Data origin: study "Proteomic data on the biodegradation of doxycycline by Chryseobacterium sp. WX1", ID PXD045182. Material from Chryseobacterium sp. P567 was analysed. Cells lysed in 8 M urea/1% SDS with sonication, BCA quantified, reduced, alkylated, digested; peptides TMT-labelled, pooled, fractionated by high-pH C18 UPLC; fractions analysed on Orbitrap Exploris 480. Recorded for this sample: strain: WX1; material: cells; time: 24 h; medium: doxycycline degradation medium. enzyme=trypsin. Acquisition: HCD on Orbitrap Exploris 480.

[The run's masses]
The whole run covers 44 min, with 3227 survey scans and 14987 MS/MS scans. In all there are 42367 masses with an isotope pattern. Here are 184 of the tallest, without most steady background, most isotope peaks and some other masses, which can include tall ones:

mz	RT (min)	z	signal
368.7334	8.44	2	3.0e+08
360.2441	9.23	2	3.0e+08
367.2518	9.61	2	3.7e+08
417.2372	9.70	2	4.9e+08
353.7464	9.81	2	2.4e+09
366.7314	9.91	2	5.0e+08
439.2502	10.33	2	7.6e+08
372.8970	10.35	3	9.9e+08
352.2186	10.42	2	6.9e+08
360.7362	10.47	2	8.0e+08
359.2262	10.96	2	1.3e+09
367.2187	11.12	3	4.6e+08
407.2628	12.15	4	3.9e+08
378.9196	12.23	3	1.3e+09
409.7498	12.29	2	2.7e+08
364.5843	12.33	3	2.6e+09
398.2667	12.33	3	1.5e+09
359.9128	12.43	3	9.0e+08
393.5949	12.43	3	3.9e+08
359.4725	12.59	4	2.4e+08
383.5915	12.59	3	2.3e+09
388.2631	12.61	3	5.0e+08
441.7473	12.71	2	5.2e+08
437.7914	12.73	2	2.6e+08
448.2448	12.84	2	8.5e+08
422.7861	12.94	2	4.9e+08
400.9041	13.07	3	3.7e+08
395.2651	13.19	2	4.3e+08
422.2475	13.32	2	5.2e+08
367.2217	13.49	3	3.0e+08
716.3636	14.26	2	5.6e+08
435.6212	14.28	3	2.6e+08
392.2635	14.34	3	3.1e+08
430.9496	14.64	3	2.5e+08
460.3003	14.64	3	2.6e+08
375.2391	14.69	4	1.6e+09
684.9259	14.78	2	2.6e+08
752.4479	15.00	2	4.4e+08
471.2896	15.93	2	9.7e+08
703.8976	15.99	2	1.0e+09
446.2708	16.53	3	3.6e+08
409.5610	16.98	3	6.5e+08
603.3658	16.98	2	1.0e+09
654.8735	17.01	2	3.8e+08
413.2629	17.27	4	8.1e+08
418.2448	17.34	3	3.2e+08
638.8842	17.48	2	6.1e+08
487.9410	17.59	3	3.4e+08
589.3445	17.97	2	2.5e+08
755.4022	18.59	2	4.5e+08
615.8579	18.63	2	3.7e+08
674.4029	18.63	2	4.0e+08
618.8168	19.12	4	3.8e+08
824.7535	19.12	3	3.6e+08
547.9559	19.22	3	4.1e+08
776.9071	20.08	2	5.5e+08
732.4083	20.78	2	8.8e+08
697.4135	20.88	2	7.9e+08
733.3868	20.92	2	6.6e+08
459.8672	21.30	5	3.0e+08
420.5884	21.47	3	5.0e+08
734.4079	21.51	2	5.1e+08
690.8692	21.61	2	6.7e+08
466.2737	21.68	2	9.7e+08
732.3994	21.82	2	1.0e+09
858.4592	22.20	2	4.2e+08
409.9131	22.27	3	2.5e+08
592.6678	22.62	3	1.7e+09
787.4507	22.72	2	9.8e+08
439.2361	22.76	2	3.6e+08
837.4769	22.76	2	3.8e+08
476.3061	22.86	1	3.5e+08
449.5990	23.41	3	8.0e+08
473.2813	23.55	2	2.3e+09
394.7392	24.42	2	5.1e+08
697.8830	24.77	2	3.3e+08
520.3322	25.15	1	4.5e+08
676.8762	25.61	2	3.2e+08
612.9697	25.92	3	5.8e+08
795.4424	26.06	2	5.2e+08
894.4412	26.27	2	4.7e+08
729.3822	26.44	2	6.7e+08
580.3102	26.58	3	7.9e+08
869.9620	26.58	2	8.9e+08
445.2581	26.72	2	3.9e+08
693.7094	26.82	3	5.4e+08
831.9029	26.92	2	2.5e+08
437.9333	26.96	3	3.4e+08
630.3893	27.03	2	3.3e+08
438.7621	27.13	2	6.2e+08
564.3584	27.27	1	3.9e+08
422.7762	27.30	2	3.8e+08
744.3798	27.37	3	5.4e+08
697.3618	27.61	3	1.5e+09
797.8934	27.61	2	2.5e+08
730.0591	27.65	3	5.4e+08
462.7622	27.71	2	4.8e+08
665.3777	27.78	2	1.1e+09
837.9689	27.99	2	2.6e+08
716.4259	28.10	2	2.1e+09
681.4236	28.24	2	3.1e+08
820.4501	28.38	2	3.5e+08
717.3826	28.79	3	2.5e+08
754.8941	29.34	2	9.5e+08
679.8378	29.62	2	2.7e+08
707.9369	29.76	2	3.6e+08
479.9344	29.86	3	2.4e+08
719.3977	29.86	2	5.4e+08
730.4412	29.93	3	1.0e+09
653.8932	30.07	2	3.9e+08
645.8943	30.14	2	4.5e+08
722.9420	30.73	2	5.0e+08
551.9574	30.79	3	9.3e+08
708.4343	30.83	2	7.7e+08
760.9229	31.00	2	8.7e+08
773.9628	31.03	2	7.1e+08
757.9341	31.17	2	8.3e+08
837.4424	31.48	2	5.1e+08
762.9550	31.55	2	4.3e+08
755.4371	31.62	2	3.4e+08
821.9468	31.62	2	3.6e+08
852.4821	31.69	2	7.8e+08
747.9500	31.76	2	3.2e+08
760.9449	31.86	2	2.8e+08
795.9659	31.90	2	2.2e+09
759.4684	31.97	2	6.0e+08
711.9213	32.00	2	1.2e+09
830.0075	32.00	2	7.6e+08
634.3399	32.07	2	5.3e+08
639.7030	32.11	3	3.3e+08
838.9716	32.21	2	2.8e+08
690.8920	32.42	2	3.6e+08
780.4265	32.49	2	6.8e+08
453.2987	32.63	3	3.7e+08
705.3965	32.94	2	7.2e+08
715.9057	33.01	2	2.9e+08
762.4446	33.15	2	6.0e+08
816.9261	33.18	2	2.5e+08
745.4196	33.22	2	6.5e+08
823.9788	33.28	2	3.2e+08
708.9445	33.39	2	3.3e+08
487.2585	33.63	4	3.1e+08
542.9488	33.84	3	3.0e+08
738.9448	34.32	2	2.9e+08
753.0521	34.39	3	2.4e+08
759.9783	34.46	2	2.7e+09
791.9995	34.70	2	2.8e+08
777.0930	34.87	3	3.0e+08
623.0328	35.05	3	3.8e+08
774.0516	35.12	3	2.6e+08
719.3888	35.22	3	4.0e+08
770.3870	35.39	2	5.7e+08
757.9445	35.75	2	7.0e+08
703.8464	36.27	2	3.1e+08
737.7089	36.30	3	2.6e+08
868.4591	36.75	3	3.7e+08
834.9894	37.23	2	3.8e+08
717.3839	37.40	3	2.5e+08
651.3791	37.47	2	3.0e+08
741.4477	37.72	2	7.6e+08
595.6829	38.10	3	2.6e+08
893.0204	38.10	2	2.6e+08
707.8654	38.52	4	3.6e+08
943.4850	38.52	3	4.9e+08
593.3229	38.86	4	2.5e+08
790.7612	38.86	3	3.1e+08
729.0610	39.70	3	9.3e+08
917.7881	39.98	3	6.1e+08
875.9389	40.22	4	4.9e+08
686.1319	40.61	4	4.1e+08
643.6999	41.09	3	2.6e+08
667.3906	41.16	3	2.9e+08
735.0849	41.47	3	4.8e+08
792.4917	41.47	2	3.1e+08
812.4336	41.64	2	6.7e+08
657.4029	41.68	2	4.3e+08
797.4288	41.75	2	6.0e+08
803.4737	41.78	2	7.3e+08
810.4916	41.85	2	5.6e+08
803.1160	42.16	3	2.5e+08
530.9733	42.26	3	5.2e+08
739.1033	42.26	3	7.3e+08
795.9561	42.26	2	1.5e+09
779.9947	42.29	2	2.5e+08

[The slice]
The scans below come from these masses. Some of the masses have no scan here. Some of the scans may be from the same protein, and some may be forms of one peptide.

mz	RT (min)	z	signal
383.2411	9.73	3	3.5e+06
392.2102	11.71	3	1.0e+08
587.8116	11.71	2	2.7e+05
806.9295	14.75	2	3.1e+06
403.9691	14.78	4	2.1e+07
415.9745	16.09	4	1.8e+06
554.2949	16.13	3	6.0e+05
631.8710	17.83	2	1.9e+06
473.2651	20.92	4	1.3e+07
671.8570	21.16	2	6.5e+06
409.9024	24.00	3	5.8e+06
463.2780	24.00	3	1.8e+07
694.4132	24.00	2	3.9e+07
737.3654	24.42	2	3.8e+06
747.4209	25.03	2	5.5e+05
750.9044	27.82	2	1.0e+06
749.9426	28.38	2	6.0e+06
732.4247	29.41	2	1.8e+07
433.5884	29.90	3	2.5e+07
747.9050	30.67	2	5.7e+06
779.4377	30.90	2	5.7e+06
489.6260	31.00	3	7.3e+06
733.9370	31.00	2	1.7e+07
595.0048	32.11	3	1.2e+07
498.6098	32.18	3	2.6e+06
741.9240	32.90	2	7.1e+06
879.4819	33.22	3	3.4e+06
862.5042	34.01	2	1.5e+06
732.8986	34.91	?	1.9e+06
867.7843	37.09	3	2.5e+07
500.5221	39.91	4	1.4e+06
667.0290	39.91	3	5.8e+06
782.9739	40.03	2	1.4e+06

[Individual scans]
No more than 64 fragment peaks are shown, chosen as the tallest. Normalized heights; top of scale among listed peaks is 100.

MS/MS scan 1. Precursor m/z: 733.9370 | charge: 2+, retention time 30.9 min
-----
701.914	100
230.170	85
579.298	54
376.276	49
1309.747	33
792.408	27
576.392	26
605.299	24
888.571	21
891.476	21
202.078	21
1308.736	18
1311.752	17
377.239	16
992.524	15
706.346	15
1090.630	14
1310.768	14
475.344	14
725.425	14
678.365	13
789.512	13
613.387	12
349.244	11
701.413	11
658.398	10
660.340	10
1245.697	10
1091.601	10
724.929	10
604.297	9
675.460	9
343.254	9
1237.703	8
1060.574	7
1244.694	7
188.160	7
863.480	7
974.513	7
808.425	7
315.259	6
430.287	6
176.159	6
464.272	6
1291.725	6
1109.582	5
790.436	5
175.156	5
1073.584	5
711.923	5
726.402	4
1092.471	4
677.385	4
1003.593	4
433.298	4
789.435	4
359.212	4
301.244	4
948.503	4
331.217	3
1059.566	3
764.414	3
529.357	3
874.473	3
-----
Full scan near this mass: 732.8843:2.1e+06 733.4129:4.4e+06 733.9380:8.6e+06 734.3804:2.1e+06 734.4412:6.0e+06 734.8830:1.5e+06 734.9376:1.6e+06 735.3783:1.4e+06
Putative peptide: [TMT6plex]-FSDVNVTVK[TMT6plex] (high, 99%)
Identified fragments:
y(1) 376.276
y(2) 475.344
y(3) 576.392
y(4) 675.460
y(6) 888.571
y(7) 1003.593
y(8) 1090.630
b(1) 377.239
b(2) 464.272
b(3) 579.298
b(4) 678.365
b(5) 792.408
b(6) 891.476
b(7) 992.524
b(8) 1091.601
b(7)-18 974.513
b(8)-18 1073.584
a(1) 349.244
a(5) 764.414
a(6) 863.480
precursor-18^2+ 724.929
precursor-17^2+ 725.425
cleaved tag 230.170

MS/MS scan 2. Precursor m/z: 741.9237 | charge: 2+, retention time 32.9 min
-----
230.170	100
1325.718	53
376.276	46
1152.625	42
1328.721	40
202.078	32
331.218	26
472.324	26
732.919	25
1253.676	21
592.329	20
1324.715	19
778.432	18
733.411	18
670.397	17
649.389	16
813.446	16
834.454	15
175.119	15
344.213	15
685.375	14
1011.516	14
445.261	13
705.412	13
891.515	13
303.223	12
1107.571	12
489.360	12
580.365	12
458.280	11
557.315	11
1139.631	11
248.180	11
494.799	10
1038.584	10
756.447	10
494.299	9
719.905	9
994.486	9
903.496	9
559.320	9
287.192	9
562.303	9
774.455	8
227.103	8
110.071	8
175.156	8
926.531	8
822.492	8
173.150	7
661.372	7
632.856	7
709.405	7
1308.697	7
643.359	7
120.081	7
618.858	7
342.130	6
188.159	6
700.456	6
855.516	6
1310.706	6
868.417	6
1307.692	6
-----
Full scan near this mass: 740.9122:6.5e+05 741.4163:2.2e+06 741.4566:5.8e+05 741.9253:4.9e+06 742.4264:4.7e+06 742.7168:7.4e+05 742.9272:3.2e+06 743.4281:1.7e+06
Putative peptide: [TMT6plex]-NTFIEC[Carbamidomethyl]IK[TMT6plex] (high, 99%)
Identified fragments:
y(1) 376.276
y(2) 489.360
y(3) 649.389
y(4) 778.432
y(5) 891.515
y(6) 1038.584
y(7) 1139.631
b(1) 344.213
b(2) 445.261
b(3) 592.329
b(4) 705.412
b(5) 834.454
b(6) 994.486
b(7) 1107.571
precursor-18^2+ 732.919
precursor-17^2+ 733.411
Imm-F 120.081
cleaved tag 230.170

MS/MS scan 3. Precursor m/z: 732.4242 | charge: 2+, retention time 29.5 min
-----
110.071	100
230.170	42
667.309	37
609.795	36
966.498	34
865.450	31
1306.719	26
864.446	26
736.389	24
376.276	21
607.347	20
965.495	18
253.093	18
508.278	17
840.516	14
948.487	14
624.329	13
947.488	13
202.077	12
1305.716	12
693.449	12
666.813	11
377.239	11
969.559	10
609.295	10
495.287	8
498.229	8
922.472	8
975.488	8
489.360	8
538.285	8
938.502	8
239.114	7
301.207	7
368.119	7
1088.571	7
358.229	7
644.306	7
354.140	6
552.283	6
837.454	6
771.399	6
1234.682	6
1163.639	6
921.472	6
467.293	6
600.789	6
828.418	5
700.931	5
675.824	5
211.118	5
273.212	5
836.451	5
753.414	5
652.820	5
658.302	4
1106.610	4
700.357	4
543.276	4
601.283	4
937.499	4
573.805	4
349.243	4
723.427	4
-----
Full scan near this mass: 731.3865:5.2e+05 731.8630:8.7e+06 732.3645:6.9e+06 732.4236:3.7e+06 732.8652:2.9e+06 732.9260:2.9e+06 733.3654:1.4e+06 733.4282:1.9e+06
Putative peptide: [TMT6plex]-AGHEFGFIK[TMT6plex] (high, 99%)
Identified fragments:
y(1) 376.276
y(2) 489.360
y(4) 693.449
y(5) 840.516
y(6) 969.559
y(7) 1106.610
y(8) 1163.639
b(1) 301.207
b(2) 358.229
b(3) 495.287
b(4) 624.329
b(5) 771.399
b(6) 828.418
b(7) 975.488
b(8) 1088.571
y(8)-17^2+ 573.805
a(1) 273.212
a(3) 467.293
a(7) 947.488
Imm-H 110.071
cleaved tag 230.170
a(7) iso1 948.487

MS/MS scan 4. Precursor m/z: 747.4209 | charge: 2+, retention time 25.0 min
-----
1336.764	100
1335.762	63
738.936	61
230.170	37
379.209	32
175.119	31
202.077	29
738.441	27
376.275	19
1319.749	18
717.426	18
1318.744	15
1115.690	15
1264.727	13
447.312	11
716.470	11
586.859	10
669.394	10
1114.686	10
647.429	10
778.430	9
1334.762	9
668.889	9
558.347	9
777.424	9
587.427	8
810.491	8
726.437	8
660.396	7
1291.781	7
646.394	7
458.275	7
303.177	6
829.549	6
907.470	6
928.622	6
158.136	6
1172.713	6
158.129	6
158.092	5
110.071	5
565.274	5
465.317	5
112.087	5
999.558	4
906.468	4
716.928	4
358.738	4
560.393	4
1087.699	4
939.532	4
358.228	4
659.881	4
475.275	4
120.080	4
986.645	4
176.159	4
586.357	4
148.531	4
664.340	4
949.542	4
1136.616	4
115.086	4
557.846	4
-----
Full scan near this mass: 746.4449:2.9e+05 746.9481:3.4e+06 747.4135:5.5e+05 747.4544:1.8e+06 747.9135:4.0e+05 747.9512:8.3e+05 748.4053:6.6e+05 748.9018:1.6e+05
Putative peptide: [TMT6plex]-GAHNLLNLEGAR (low, 55%); none of these (low, 45%)
Identified fragments:
y(1) 175.119
y(3) 303.177
y(9) 999.558
y(10) 1136.616
b(2) 358.228
b(7) 949.542
b(7)^2+ 475.275
y(1)-17 158.092
Imm-H 110.071
Imm-R-17 112.087
cleaved tag 230.170

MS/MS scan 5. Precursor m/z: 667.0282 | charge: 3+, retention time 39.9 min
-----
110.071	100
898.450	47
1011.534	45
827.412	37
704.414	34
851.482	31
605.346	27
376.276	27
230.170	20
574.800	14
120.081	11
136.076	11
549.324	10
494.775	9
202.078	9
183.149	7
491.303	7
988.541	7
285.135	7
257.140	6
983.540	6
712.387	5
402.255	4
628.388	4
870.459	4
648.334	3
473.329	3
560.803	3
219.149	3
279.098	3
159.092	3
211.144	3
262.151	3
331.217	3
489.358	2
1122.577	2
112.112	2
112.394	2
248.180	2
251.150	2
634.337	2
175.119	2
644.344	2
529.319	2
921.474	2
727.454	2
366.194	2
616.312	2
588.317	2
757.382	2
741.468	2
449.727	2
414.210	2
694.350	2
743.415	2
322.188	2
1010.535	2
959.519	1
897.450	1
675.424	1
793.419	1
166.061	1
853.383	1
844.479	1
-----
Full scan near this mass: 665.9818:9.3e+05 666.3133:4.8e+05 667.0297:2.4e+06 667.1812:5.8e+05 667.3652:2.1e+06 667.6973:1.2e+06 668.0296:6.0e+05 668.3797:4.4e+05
Putative peptide: [TMT6plex]-TAFYDALHFVNDK[TMT6plex] (high, 99%)
Identified fragments:
y(1) 376.276
y(2) 491.303
y(3) 605.346
y(4) 704.414
y(5) 851.482
y(6) 988.541
y(6)^2+ 494.775
y(9)^2+ 644.344
b(1) 331.217
b(2) 402.255
b(3) 549.324
b(4) 712.387
b(5) 827.412
b(6) 898.450
b(7) 1011.534
b(8)^2+ 574.800
b(9)^2+ 648.334
y(3)-17 588.317
a(6) 870.459
a(7) 983.540
int LH 251.150
int HF-28 257.140
int YD 279.098
int HF 285.135
int ALH 322.188
Imm-H 110.071
Imm-F 120.081
Imm-Y 136.076
cleaved tag 230.170

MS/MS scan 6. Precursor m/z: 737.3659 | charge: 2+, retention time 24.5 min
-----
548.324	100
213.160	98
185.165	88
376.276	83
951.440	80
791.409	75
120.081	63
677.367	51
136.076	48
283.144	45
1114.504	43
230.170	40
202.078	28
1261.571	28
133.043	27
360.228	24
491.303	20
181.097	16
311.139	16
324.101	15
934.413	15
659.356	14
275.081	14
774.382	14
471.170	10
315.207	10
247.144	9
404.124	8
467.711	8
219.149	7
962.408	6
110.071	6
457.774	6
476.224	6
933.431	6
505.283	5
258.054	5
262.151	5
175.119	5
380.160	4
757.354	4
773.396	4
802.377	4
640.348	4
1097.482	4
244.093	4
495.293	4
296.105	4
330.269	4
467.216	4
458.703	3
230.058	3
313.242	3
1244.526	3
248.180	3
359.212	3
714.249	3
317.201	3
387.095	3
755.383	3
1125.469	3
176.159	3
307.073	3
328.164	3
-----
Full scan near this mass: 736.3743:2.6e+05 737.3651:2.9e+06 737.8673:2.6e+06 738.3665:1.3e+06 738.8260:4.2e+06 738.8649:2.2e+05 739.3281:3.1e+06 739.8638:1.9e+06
Putative peptide: IVFYC[Carbamidomethyl]NEGDK[TMT6plex] (high, 99%)
Identified fragments:
y(1) 376.276
y(2) 491.303
y(3) 548.324
y(4) 677.367
y(5) 791.409
y(6) 951.440
y(6)^2+ 476.224
y(7) 1114.504
y(8) 1261.571
b(2) 213.160
b(3) 360.228
y(4)-18 659.356
y(5)-18 773.396
y(5)-17 774.382
y(6)-18 933.431
y(6)-17 934.413
y(6)-18^2+ 467.216
y(6)-17^2+ 467.711
y(7)-17 1097.482
b(4)-18 505.283
a(2) 185.165
int VF-28 219.149
int NE 244.093
int VF 247.144
int C[Carbamidomethyl]N 275.081
int FY-28 283.144
int YC[Carbamidomethyl]-28 296.105
int FY 311.139
int YC[Carbamidomethyl] 324.101
int C[Carbamidomethyl]NE 404.124
int FYC[Carbamidomethyl] 471.170
Imm-F 120.081
Imm-C(cam) 133.043
Imm-Y 136.076
cleaved tag 230.170

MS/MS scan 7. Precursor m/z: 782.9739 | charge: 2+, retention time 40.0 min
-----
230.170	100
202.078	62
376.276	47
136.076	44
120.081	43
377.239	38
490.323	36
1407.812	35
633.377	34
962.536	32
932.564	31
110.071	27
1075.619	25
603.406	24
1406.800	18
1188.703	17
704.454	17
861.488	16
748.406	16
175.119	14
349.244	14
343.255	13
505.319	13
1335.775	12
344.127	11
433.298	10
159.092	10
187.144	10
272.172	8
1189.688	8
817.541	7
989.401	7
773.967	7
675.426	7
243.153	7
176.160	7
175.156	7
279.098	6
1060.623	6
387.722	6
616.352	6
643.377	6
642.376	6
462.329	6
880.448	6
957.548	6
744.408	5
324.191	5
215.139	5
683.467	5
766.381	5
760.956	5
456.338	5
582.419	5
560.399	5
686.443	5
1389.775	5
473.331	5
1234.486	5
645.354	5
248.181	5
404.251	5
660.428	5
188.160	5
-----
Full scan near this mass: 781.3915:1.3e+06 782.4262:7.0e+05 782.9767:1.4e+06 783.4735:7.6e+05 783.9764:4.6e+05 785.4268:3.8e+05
Putative peptide: [TMT6plex]-FILTLDQEK[TMT6plex] (high, 99%)
Identified fragments:
y(1) 376.276
y(2) 505.319
y(3) 633.377
y(4) 748.406
y(5) 861.488
y(6) 962.536
y(7) 1075.619
y(8) 1188.703
b(1) 377.239
b(2) 490.323
b(3) 603.406
b(4) 704.454
b(5) 817.541
b(6) 932.564
b(7) 1060.623
y(3)-17 616.352
b(4)-18 686.443
a(1) 349.244
a(2) 462.329
precursor-18^2+ 773.967
int LT-28 187.144
int LT 215.139
Imm-F 120.081
cleaved tag 230.170

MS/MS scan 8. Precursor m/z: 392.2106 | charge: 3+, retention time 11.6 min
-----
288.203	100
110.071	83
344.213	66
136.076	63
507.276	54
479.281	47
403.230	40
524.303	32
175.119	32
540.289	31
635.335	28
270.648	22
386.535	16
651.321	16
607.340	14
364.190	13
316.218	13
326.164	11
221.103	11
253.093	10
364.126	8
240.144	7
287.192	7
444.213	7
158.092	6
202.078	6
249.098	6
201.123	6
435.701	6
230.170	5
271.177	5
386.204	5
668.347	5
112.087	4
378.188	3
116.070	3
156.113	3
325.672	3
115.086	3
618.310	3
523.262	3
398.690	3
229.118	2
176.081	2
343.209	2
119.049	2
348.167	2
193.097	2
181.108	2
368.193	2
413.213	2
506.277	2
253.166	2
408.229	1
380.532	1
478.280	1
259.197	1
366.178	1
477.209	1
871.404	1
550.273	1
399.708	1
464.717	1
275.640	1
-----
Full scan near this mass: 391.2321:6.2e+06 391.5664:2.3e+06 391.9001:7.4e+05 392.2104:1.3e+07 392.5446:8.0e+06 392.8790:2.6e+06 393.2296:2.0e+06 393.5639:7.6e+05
Putative peptide: [TMT6plex]-GGYQHDLR (high, 99%)
Identified fragments:
y(1) 175.119
y(2) 288.203
y(3) 403.230
y(4) 540.289
y(4)^2+ 270.648
y(5) 668.347
b(1) 287.192
b(2) 344.213
b(3) 507.276
b(4) 635.335
b(6)^2+ 444.213
y(1)-17 158.092
y(2)-17 271.177
y(4)-17 523.262
y(5)-17 651.321
y(5)-18^2+ 325.672
y(5)-17^2+ 326.164
y(7)-17 871.404
b(4)-17 618.310
b(5)-17^2+ 378.188
b(6)-17^2+ 435.701
a(1) 259.197
a(2) 316.218
a(3) 479.281
a(4) 607.340
precursor-18^3+ 386.204
precursor-17^3+ 386.535
int DL-28 201.123
int DL 229.118
int HD 253.093
int HDL 366.178
Imm-H 110.071
Imm-R-17 112.087
Imm-Y 136.076
cleaved tag 230.170

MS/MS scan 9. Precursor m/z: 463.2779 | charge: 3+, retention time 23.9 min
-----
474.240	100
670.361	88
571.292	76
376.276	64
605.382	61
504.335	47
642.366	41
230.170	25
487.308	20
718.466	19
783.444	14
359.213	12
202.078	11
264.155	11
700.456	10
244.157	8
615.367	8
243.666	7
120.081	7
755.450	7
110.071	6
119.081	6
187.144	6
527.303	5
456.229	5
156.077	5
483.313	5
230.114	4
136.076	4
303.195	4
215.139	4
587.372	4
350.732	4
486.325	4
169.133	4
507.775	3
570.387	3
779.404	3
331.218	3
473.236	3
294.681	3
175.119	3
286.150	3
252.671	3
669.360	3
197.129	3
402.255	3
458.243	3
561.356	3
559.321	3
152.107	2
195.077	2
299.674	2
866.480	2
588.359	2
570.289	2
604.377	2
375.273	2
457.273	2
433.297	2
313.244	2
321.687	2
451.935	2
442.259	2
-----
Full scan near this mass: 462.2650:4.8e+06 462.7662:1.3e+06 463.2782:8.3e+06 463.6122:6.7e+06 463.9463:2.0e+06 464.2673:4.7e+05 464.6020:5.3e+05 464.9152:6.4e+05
Putative peptide: [TMT6plex]-EDPVLTQK[TMT6plex] (high, 99%)
Identified fragments:
y(1) 376.276
y(2) 504.335
y(2)^2+ 252.671
y(3) 605.382
y(3)^2+ 303.195
y(4) 718.466
b(1) 359.213
b(2) 474.240
b(3) 571.292
b(4) 670.361
b(5) 783.444
y(2)-18 486.325
y(2)-17 487.308
y(2)-17^2+ 244.157
y(3)-18 587.372
y(3)-17 588.359
y(3)-17^2+ 294.681
y(4)-18 700.456
y(4)-18^2+ 350.732
b(2)-18 456.229
b(6)-18 866.480
a(1) 331.218
a(4) 642.366
a(5) 755.450
precursor-18^3+ 457.273
int PV-28 169.133
int LT-28 187.144
int PV 197.129
int LT 215.139
int TQ 230.114
cleaved tag 230.170

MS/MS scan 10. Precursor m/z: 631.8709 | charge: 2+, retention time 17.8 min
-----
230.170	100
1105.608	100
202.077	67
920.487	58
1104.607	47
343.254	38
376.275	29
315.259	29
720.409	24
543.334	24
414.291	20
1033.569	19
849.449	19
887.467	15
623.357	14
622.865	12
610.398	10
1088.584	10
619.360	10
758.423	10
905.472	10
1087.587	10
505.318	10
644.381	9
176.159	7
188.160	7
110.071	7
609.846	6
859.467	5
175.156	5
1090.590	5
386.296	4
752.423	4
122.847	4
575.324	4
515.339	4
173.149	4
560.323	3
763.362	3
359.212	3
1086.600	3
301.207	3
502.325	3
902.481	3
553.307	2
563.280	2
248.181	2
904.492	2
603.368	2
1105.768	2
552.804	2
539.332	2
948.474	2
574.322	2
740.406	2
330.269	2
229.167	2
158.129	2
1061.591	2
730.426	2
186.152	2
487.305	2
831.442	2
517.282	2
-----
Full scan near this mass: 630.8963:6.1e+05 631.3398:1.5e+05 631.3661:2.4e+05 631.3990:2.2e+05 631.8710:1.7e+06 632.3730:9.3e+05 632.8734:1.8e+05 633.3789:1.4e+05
Putative peptide: [TMT6plex]-IAETNEK[TMT6plex] (high, 99%)
Identified fragments:
y(1) 376.275
y(2) 505.318
y(3) 619.360
y(4) 720.409
y(5) 849.449
y(6) 920.487
b(1) 343.254
b(2) 414.291
b(3) 543.334
b(4) 644.381
b(5) 758.423
b(6) 887.467
y(2)-18 487.305
y(5)-18 831.442
y(6)-18 902.481
b(5)-18 740.406
a(1) 315.259
a(2) 386.296
a(3) 515.339
a(5) 730.426
a(6) 859.467
precursor-18^2+ 622.865
precursor-17^2+ 623.357
cleaved tag 230.170

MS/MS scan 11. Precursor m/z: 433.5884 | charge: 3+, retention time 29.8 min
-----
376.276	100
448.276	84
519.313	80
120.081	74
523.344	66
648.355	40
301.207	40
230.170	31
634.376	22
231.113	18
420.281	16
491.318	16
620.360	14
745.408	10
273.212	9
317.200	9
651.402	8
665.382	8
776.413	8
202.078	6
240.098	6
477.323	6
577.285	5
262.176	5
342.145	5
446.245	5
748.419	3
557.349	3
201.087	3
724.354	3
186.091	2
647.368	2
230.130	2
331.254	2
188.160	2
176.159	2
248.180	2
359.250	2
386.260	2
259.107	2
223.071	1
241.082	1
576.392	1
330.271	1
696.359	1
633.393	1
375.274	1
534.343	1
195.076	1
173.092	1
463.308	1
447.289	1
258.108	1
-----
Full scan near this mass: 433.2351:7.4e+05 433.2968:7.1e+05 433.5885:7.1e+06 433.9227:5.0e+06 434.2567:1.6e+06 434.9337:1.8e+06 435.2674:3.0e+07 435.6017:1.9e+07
Putative peptide: [TMT6plex]-AFAEQFK[TMT6plex] (high, 99%)
Identified fragments:
y(1) 376.276
y(2) 523.344
y(2)^2+ 262.176
y(3) 651.402
b(1) 301.207
b(2) 448.276
b(3) 519.313
b(4) 648.355
b(5) 776.413
y(1)-17 359.250
y(3)-18 633.393
y(3)-17 634.376
a(1) 273.212
a(2) 420.281
a(3) 491.318
a(4) 620.360
a(5) 748.419
int AE-28 173.092
int AE 201.087
int EQ-18 240.098
int EQ 258.108
Imm-F 120.081
cleaved tag 230.170

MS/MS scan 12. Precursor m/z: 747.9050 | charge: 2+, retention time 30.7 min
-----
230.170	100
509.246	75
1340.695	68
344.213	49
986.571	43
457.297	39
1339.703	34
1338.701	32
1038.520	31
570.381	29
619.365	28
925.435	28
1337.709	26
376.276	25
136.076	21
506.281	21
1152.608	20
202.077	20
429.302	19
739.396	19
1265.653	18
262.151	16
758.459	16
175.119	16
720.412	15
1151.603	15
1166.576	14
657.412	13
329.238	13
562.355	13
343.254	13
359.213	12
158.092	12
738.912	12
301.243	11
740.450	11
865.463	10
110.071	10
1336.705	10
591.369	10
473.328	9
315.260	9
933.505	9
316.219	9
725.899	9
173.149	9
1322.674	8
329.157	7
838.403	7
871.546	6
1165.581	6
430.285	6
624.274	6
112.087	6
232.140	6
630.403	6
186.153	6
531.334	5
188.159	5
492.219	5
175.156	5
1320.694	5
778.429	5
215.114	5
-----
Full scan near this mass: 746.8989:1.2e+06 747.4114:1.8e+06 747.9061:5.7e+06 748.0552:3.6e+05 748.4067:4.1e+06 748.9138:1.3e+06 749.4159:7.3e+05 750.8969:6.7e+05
Putative peptide: [TMT6plex]-NIISTIDYNGR (fairly high, 90%)
Identified fragments:
y(1) 175.119
y(2) 232.140
y(4) 509.246
y(5) 624.274
y(7) 838.403
y(8) 925.435
y(9) 1038.520
y(10) 1151.603
b(1) 344.213
b(2) 457.297
b(3) 570.381
b(4) 657.412
b(5) 758.459
b(6) 871.546
b(7) 986.571
b(10) 1320.694
y(1)-17 158.092
y(2)-17 215.114
y(3)-17 329.157
y(4)-17 492.219
b(5)-18 740.450
a(1) 316.219
a(2) 429.302
precursor-17^2+ 739.396
Imm-R-17 112.087
Imm-Y 136.076
cleaved tag 230.170
y(10) iso1 1152.608

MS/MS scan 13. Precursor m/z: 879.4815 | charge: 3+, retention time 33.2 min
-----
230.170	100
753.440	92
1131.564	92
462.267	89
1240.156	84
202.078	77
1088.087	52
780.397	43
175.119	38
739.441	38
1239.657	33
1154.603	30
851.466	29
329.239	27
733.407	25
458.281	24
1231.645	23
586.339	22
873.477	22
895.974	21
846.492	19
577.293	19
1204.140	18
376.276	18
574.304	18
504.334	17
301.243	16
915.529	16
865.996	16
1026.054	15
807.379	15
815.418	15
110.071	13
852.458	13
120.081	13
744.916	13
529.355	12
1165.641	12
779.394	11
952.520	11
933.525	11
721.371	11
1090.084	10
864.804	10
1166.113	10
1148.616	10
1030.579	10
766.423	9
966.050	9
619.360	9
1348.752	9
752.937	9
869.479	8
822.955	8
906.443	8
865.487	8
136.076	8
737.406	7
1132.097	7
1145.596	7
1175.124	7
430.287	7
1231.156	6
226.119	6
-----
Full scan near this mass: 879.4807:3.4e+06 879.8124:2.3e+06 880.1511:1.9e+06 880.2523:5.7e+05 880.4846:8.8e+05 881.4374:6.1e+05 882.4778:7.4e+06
Putative peptide: [TMT6plex]-VEQFLSSQK[TMT6plex]PQVTEDSSIR (high, 99%)
Identified fragments:
y(1) 175.119
y(4) 462.267
y(5) 577.293
y(7) 807.379
y(10) 1131.564
y(11)^2+ 744.916
y(13)^2+ 852.458
y(14)^2+ 895.974
y(15)^2+ 952.520
y(16)^2+ 1026.054
y(17)^2+ 1090.084
y(18)^2+ 1154.603
b(1) 329.239
b(2) 458.281
b(3) 586.339
b(4) 733.407
b(5) 846.492
b(6) 933.525
b(8) 1148.616
b(9)^2+ 753.440
b(11)^2+ 865.996
b(12)^2+ 915.529
b(13)^2+ 966.050
b(14)^2+ 1030.579
b(15)^2+ 1088.087
b(17)^2+ 1175.124
y(18)-18^2+ 1145.596
b(17)-18^2+ 1166.113
a(1) 301.243
a(2) 430.287
precursor-18^3+ 873.477
int PQ 226.119
Imm-F 120.081
cleaved tag 230.170

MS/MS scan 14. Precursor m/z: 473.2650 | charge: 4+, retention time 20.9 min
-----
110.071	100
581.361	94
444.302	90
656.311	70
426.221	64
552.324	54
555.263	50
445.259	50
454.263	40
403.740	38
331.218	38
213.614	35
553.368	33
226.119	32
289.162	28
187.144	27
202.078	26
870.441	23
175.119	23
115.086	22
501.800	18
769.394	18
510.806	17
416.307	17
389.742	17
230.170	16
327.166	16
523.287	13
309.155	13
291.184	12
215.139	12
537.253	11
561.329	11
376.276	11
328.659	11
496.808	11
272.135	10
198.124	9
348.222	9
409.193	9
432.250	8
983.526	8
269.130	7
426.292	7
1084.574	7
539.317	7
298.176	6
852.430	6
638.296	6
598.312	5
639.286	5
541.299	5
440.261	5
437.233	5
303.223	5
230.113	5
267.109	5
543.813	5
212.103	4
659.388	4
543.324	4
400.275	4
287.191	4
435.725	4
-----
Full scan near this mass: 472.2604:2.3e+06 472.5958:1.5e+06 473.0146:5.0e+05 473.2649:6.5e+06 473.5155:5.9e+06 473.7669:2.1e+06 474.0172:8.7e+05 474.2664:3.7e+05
Putative peptide: [TMT6plex]-TIHPQTLTLTEHNR (high, 99%)
Identified fragments:
y(1) 175.119
y(2) 289.162
y(3) 426.221
y(3)^2+ 213.614
y(4) 555.263
y(5) 656.311
y(5)^2+ 328.659
y(6) 769.394
y(7) 870.441
y(7)^2+ 435.725
y(8) 983.526
y(9) 1084.574
y(11)^3+ 437.233
b(1) 331.218
b(2) 444.302
b(3) 581.361
b(3)^2+ 291.184
b(5)^2+ 403.740
b(6)^2+ 454.263
b(7)^2+ 510.806
b(8)^2+ 561.329
y(2)-17 272.135
y(3)-17 409.193
y(4)-18 537.253
y(4)-18^2+ 269.130
y(5)-18 638.296
y(5)-17 639.286
y(7)-18 852.430
y(10)-17^2+ 598.312
b(2)-18 426.292
b(6)-18^2+ 445.259
b(7)-18^2+ 501.800
b(8)-18^2+ 552.324
b(10)-18^2+ 659.388
a(1) 303.223
a(2) 416.307
a(3) 553.368
int TL-28 187.144
int PQ-28 198.124
int QT-18 212.103
int TL 215.139
int PQ 226.119
int QT 230.113
int EH 267.109
int PQT-18 309.155
int PQT 327.166
int PQTLT 541.299
Imm-H 110.071
cleaved tag 230.170

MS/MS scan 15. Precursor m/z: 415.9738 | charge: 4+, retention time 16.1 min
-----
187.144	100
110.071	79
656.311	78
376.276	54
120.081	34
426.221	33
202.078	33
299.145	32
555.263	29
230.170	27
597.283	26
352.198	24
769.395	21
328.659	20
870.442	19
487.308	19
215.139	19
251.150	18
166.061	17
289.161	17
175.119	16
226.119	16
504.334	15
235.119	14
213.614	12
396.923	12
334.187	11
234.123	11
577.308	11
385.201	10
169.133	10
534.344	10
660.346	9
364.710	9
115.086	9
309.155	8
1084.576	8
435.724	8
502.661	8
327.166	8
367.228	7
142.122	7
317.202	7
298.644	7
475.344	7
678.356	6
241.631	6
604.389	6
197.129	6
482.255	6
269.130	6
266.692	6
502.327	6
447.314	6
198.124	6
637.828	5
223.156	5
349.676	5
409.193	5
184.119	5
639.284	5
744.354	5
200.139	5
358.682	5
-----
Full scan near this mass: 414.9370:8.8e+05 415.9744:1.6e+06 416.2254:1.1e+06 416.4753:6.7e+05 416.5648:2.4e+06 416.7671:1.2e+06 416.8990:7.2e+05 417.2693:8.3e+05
Relative to scan 14, this peptide measures about 229.16 Da lighter. Shared peaks include scan 14's y(3)^2+, y(4), y(5), y(5)^2+, y(6), y(7), y(7)^2+ and y(9). Moved by the same mass: scan 14's b(2) to 215.139, b(3) to 352.198.
Putative peptide: TIHPQTLTLTEHNR (high, 99%)
Identified fragments:
y(1) 175.119
y(2) 289.161
y(3) 426.221
y(3)^2+ 213.614
y(4) 555.263
y(5) 656.311
y(5)^2+ 328.659
y(6) 769.395
y(6)^2+ 385.201
y(7) 870.442
y(7)^2+ 435.724
y(9) 1084.576
b(2) 215.139
b(3) 352.198
b(5) 577.308
b(6) 678.356
y(3)-17 409.193
y(4)-18^2+ 269.130
y(5)-17 639.284
b(2)-18 197.129
b(3)-18 334.187
b(6)-18 660.346
a(2) 187.144
int PQ-28 198.124
int IH-28 223.156
int PQ 226.119
int HP 235.119
int IH 251.150
int PQT-18 309.155
int PQT 327.166
Imm-H 110.071

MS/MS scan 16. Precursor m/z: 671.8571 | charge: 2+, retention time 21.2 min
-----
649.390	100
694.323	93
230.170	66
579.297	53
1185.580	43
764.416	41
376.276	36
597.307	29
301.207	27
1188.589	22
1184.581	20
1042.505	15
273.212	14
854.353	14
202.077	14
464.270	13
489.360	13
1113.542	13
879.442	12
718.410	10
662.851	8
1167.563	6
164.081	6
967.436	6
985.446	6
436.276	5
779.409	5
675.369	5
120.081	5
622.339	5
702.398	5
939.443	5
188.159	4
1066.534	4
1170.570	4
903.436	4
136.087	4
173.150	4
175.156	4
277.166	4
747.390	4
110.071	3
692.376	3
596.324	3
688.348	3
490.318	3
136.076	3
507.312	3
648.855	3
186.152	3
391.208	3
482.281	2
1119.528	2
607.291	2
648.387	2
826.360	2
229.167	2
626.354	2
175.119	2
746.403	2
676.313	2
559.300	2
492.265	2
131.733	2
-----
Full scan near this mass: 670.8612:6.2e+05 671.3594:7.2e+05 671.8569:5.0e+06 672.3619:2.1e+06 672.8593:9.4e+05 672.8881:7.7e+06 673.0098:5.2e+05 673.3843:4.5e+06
Putative peptide: [TMT6plex]-AYDN[Deamidated]C[Carbamidomethyl]IK[TMT6plex] (high, 99%)
Identified fragments:
y(1) 376.276
y(2) 489.360
y(3) 649.390
y(4) 764.416
y(5) 879.442
y(6) 1042.505
b(1) 301.207
b(2) 464.270
b(3) 579.297
b(4) 694.323
b(5) 854.353
b(6) 967.436
y(4)-18 746.403
y(4)-17 747.390
b(4)-18 676.313
a(1) 273.212
a(2) 436.276
a(5) 826.360
a(6) 939.443
precursor-18^2+ 662.851
Imm-Y 136.076
cleaved tag 230.170

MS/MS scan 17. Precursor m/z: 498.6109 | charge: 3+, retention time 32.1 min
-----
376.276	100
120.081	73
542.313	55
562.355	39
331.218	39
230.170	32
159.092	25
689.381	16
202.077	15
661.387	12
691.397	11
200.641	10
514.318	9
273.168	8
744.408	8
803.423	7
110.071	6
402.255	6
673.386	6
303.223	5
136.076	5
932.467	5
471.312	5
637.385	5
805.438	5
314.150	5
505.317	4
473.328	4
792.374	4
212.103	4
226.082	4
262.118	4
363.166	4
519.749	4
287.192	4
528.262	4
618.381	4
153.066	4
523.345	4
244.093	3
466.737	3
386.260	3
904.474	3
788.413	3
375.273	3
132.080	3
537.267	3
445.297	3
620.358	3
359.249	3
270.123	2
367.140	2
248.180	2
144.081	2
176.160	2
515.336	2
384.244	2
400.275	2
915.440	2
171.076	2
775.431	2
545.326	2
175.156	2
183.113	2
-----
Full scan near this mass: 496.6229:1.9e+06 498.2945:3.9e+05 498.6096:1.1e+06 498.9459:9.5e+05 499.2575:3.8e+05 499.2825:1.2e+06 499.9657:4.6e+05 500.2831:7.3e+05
Putative peptide: [TMT6plex]-TPNFNEWK[TMT6plex] (high, 99%)
Identified fragments:
y(1) 376.276
y(2) 562.355
y(3) 691.397
y(4) 805.438
b(1) 331.218
b(3) 542.313
b(4) 689.381
b(5) 803.423
b(6) 932.467
y(1)-17 359.249
y(2)-17 545.326
y(2)-17^2+ 273.168
y(3)-18 673.386
y(4)-17 788.413
b(6)-17 915.440
a(1) 303.223
a(2) 400.275
a(3) 514.318
a(4) 661.387
a(5) 775.431
a(6) 904.474
int PN 212.103
int NE-18 226.082
int NE 244.093
int NF 262.118
Imm-F 120.081
Imm-W 159.092
cleaved tag 230.170

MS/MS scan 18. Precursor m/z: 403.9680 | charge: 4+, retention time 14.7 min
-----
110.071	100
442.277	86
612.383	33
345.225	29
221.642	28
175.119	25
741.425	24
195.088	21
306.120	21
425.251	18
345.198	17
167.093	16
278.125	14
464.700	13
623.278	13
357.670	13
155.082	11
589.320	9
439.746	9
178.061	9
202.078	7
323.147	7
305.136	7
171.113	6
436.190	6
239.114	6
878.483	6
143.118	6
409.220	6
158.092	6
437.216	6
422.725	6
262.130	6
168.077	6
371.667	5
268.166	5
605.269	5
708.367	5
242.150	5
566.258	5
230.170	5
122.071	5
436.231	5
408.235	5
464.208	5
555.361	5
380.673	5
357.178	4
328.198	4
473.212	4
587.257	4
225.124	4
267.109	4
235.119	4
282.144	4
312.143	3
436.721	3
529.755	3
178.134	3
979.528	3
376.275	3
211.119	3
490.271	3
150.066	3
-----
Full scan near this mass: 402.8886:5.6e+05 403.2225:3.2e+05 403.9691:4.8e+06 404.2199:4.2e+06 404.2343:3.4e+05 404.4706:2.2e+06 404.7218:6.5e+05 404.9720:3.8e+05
Putative peptide: LQGHPTTHEGLPGIR (high, 99%)
Identified fragments:
y(1) 175.119
y(3) 345.225
y(4) 442.277
y(4)^2+ 221.642
y(5) 555.361
y(6) 612.383
y(7) 741.425
y(8) 878.483
y(8)^2+ 439.746
y(9) 979.528
y(9)^2+ 490.271
y(11)^2+ 589.320
b(2) 242.150
b(4) 436.231
b(8)^2+ 436.721
b(10)^2+ 529.755
y(1)-17 158.092
y(3)-17 328.198
y(4)-17 425.251
b(2)-17 225.124
b(3)-17 282.144
a(4) 408.235
int GL-28 143.118
int PG 155.082
int GH-28 167.093
int GL 171.113
int GH 195.088
int TH-28 211.119
int HP 235.119
int TH 239.114
int HE 267.109
int GLP 268.166
int QGH 323.147
int HPTT 437.216
int PTTHE 566.258
int PTTHEG 623.278
Imm-H 110.071

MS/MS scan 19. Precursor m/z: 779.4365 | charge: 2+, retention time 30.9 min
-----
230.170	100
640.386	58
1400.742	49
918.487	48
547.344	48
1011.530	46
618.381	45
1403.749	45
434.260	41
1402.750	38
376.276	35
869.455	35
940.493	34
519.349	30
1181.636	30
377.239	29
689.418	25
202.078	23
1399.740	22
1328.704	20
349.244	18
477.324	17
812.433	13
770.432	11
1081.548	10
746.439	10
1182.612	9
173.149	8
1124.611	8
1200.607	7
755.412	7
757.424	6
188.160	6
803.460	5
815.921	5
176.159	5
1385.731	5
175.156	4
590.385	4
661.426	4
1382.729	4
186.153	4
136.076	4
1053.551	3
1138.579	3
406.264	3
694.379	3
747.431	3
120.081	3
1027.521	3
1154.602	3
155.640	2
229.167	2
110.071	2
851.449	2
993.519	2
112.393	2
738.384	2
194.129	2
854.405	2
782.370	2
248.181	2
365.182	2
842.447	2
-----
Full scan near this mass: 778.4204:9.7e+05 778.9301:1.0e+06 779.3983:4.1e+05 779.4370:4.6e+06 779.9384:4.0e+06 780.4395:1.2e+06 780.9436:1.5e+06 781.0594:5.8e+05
Putative peptide: [TMT6plex]-FGIAAGGDYTK[TMT6plex] (high, 99%)
Identified fragments:
y(1) 376.276
y(2) 477.324
y(3) 640.386
y(4) 755.412
y(5) 812.433
y(6) 869.455
y(7) 940.493
y(8) 1011.530
y(9) 1124.611
y(10) 1181.636
b(1) 377.239
b(2) 434.260
b(3) 547.344
b(4) 618.381
b(5) 689.418
b(6) 746.439
b(7) 803.460
b(8) 918.487
b(9) 1081.548
y(4)-17 738.384
y(6)-18 851.449
y(8)-18 993.519
a(1) 349.244
a(2) 406.264
a(3) 519.349
a(4) 590.385
a(5) 661.426
a(9) 1053.551
precursor-18^2+ 770.432
Imm-F 120.081
Imm-Y 136.076
cleaved tag 230.170

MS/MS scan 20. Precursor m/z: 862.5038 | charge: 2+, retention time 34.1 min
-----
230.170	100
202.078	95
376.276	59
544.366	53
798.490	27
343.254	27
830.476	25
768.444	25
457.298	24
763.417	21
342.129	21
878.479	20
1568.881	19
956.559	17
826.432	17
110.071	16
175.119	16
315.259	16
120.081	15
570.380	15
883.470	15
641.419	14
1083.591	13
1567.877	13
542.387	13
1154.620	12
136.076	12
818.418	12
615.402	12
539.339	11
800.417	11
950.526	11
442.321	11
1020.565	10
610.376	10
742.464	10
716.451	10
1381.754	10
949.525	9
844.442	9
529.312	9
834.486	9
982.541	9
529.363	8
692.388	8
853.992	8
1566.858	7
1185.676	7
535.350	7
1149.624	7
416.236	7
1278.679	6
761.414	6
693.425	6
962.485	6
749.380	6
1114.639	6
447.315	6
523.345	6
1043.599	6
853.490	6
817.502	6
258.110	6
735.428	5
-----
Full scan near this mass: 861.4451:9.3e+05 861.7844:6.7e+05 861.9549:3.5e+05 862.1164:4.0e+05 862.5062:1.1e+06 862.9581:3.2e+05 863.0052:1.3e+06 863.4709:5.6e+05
Putative peptide: [TMT6plex]-LNIATVDSAAYK[TMT6plex] (high, 99%)
Identified fragments:
y(1) 376.276
y(2) 539.339
y(3) 610.376
y(5) 768.444
y(6) 883.470
y(7) 982.541
y(8) 1083.591
y(9) 1154.620
y(11) 1381.754
b(1) 343.254
b(2) 457.298
b(3) 570.380
b(4) 641.419
b(5) 742.464
b(7) 956.559
b(8) 1043.599
b(9) 1114.639
b(10) 1185.676
a(1) 315.259
a(3) 542.387
precursor-18^2+ 853.490
precursor-17^2+ 853.992
Imm-Y 136.076
cleaved tag 230.170

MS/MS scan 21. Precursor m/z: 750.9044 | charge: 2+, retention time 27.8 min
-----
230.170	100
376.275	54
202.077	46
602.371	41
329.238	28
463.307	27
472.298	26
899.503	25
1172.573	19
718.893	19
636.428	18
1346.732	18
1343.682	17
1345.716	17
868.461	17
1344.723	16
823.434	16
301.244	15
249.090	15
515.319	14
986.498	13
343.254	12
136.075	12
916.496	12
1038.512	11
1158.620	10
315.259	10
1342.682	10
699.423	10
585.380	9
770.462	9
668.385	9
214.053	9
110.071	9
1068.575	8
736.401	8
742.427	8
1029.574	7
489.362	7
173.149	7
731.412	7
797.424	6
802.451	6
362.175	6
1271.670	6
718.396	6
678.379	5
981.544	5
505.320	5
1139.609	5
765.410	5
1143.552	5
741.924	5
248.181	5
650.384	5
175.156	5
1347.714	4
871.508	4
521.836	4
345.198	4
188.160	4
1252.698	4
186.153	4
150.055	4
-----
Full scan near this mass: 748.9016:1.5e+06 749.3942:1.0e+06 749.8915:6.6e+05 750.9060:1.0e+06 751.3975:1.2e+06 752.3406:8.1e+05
Putative peptide: [TMT6plex]-VWYSGTDSK[TMT6plex] (fairly high, 90%)
Identified fragments:
y(1) 376.275
y(2) 463.307
y(5) 736.401
y(6) 823.434
y(7) 986.498
y(8) 1172.573
b(1) 329.238
b(2) 515.319
b(3) 678.379
b(4) 765.410
b(7) 1038.512
y(5)-18 718.396
a(1) 301.244
a(3) 650.384
Imm-Y 136.075
cleaved tag 230.170

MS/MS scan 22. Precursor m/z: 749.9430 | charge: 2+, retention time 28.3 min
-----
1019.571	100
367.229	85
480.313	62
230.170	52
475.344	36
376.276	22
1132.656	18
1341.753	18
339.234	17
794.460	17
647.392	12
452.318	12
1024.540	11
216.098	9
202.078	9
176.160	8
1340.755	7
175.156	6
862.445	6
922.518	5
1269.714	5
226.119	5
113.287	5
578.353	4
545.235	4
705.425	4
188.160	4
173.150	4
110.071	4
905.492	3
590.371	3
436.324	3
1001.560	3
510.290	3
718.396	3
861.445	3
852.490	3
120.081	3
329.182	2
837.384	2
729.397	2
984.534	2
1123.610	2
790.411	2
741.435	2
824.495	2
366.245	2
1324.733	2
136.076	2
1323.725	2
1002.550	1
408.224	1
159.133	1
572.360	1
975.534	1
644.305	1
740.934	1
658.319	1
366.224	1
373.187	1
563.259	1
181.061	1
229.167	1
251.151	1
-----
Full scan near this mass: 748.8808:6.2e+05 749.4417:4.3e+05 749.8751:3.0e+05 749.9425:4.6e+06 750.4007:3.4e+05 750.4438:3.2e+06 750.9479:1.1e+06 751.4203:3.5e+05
Putative peptide: [TMT6plex]-HLPQFGDVK[TMT6plex] (high, 99%)
Identified fragments:
y(1) 376.276
y(2) 475.344
y(3) 590.371
y(4) 647.392
y(5) 794.460
y(6) 922.518
y(7) 1019.571
y(7)^2+ 510.290
y(8) 1132.656
b(1) 367.229
b(2) 480.313
b(4) 705.425
b(5) 852.490
b(7) 1024.540
b(8) 1123.610
y(3)-18 572.360
y(6)-17 905.492
y(7)-18 1001.560
y(7)-17 1002.550
a(1) 339.234
a(2) 452.318
a(5) 824.495
precursor-18^2+ 740.934
precursor-17^2+ 741.435
int PQ 226.119
int PQF 373.187
int PQFGD 545.235
int PQFGDV 644.305
Imm-H 110.071
Imm-F 120.081
cleaved tag 230.170

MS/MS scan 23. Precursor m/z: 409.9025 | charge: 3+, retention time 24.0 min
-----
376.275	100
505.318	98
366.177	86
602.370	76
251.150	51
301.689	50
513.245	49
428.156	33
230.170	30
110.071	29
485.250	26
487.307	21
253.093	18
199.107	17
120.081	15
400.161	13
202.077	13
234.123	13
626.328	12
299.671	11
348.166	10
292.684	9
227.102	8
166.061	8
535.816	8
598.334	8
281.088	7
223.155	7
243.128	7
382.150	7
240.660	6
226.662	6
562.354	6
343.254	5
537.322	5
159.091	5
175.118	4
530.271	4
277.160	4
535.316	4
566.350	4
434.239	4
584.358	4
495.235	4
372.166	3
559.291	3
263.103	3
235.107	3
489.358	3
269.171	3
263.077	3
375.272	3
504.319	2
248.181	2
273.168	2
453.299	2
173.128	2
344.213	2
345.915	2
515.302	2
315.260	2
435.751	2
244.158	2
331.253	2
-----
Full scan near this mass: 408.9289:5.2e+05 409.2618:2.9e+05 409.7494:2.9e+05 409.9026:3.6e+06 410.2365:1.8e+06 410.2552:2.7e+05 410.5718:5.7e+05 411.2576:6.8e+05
Putative peptide: LHDFIPEK[TMT6plex] (high, 99%)
Identified fragments:
y(1) 376.275
y(2) 505.318
y(3) 602.370
y(3)^2+ 301.689
b(2) 251.150
b(3) 366.177
b(4) 513.245
b(5) 626.328
y(2)-18 487.307
y(2)-18^2+ 244.158
y(3)-18 584.358
y(3)-18^2+ 292.684
b(3)-18 348.166
b(4)-18 495.235
a(2) 223.155
a(4) 485.250
a(5) 598.334
int PE-28 199.107
int PE 227.102
int DF-28 235.107
int HD 253.093
int DF 263.103
int HDF 400.161
Imm-H 110.071
Imm-F 120.081
cleaved tag 230.170

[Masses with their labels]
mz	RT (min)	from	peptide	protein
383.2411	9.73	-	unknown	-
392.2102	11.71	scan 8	[TMT6plex]-GGYQHDLR	Glycosyl hydrolase (A0A0N0ZXG6)
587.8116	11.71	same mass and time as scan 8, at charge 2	[TMT6plex]-GGYQHDLR	Glycosyl hydrolase (A0A0N0ZXG6)
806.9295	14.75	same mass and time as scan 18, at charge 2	LQGHPTTHEGLPGIR	Transketolase (A0A0N0IV37)
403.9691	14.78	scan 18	LQGHPTTHEGLPGIR	Transketolase (A0A0N0IV37)
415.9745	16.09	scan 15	TIHPQTLTLTEHNR	DNA mismatch repair protein MutS (A0A411DIY9)
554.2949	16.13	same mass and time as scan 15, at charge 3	TIHPQTLTLTEHNR	DNA mismatch repair protein MutS (A0A411DIY9)
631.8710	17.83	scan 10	[TMT6plex]-IAETNEK[TMT6plex]	DNA mismatch repair protein MutS (A0A411DIY9)
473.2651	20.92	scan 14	[TMT6plex]-TIHPQTLTLTEHNR	DNA mismatch repair protein MutS (A0A411DIY9)
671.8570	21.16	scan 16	[TMT6plex]-AYDN[Deamidated]C[Carbamidomethyl]IK[TMT6plex]	pfkA
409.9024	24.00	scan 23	LHDFIPEK[TMT6plex]	4-alpha-glucanotransferase (A0A411DSE1)
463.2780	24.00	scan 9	[TMT6plex]-EDPVLTQK[TMT6plex]	4-alpha-glucanotransferase (A0A411DSE1)
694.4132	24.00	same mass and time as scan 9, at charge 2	[TMT6plex]-EDPVLTQK[TMT6plex]	4-alpha-glucanotransferase (A0A411DSE1)
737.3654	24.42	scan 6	IVFYC[Carbamidomethyl]NEGDK[TMT6plex]	psd
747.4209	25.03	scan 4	[TMT6plex]-GAHNLLNLEGAR (uncertain)	Peptidoglycan synthetase (A0A411DN43), if the peptide is right
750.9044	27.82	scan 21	[TMT6plex]-VWYSGTDSK[TMT6plex]	Glycosyl hydrolase (A0A411DM29)
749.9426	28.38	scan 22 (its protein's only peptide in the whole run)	[TMT6plex]-HLPQFGDVK[TMT6plex]	MFS transporter (A0A411DIC3) (rests on one peptide)
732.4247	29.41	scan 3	[TMT6plex]-AGHEFGFIK[TMT6plex]	psd
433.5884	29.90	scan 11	[TMT6plex]-AFAEQFK[TMT6plex]	Peptidoglycan synthetase (A0A411DN43)
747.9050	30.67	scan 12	[TMT6plex]-NIISTIDYNGR	Transketolase (A0A0N0IV37)
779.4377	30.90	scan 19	[TMT6plex]-FGIAAGGDYTK[TMT6plex]	Glycosyl hydrolase (A0A411DM29)
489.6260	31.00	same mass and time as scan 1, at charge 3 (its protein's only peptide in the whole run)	[TMT6plex]-FSDVNVTVK[TMT6plex]	DUF4153 domain-containing protein (A0A411DTJ6) (rests on one peptide)
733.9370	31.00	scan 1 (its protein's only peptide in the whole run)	[TMT6plex]-FSDVNVTVK[TMT6plex]	DUF4153 domain-containing protein (A0A411DTJ6) (rests on one peptide)
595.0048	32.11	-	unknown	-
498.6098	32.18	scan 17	[TMT6plex]-TPNFNEWK[TMT6plex]	4-alpha-glucanotransferase (A0A411DSE1)
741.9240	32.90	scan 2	[TMT6plex]-NTFIEC[Carbamidomethyl]IK[TMT6plex]	Glycosyl hydrolase (A0A0N0ZXG6)
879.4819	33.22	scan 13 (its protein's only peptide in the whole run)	[TMT6plex]-VEQFLSSQK[TMT6plex]PQVTEDSSIR	a variant or close relative of KpsF/GutQ family sugar-phosphate isomerase (A0AAD0YU15) (rests on one peptide)
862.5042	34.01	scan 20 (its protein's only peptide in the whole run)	[TMT6plex]-LNIATVDSAAYK[TMT6plex]	Carboxymuconolactone decarboxylase family protein (A0A411DQ82) (rests on one peptide)
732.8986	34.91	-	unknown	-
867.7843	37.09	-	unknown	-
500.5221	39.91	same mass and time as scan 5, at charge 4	[TMT6plex]-TAFYDALHFVNDK[TMT6plex]	a variant or close relative of Glycosyl hydrolase (A0A411DM29)
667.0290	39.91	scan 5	[TMT6plex]-TAFYDALHFVNDK[TMT6plex]	a variant or close relative of Glycosyl hydrolase (A0A411DM29)
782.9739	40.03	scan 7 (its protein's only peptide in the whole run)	[TMT6plex]-FILTLDQEK[TMT6plex]	Thiamine diphosphokinase (A0A411DJH4) (rests on one peptide)

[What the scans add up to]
- Scans 2 and 8: 2 peptides of Glycosyl hydrolase (AOB46_02560, A0A0N0ZXG6, Chryseobacterium indologenes). These scans cover residues 197-204 and 402-409 of its 465 residues.
- Scans 3 and 6: 2 peptides of Phosphatidylserine decarboxylase proenzyme (psd, A0A411DRF1, Chryseobacterium indologenes). These scans cover residues 162-171 and 174-182 of its 218 residues.
- Scans 5, 19 and 21: 3 peptides of Glycosyl hydrolase (EU348_09565, A0A411DM29, Chryseobacterium indologenes) or of its close relatives.
- Scans 9, 17 and 23: 3 peptides of 4-alpha-glucanotransferase (EU348_19770, A0A411DSE1, Chryseobacterium indologenes). These scans cover residues 109-116, 390-397 and 775-782 of its 883 residues.
- Scans 10, 14 and 15: 2 peptides of DNA mismatch repair protein MutS (EU348_03770, A0A411DIY9, Chryseobacterium indologenes). These scans cover residues 321-334 and 652-658 of its 715 residues.
- Scans 12 and 18: 2 peptides of Transketolase (AOB46_15700, A0A0N0IV37, Chryseobacterium indologenes). These scans cover residues 101-115 and 172-182 of its 283 residues.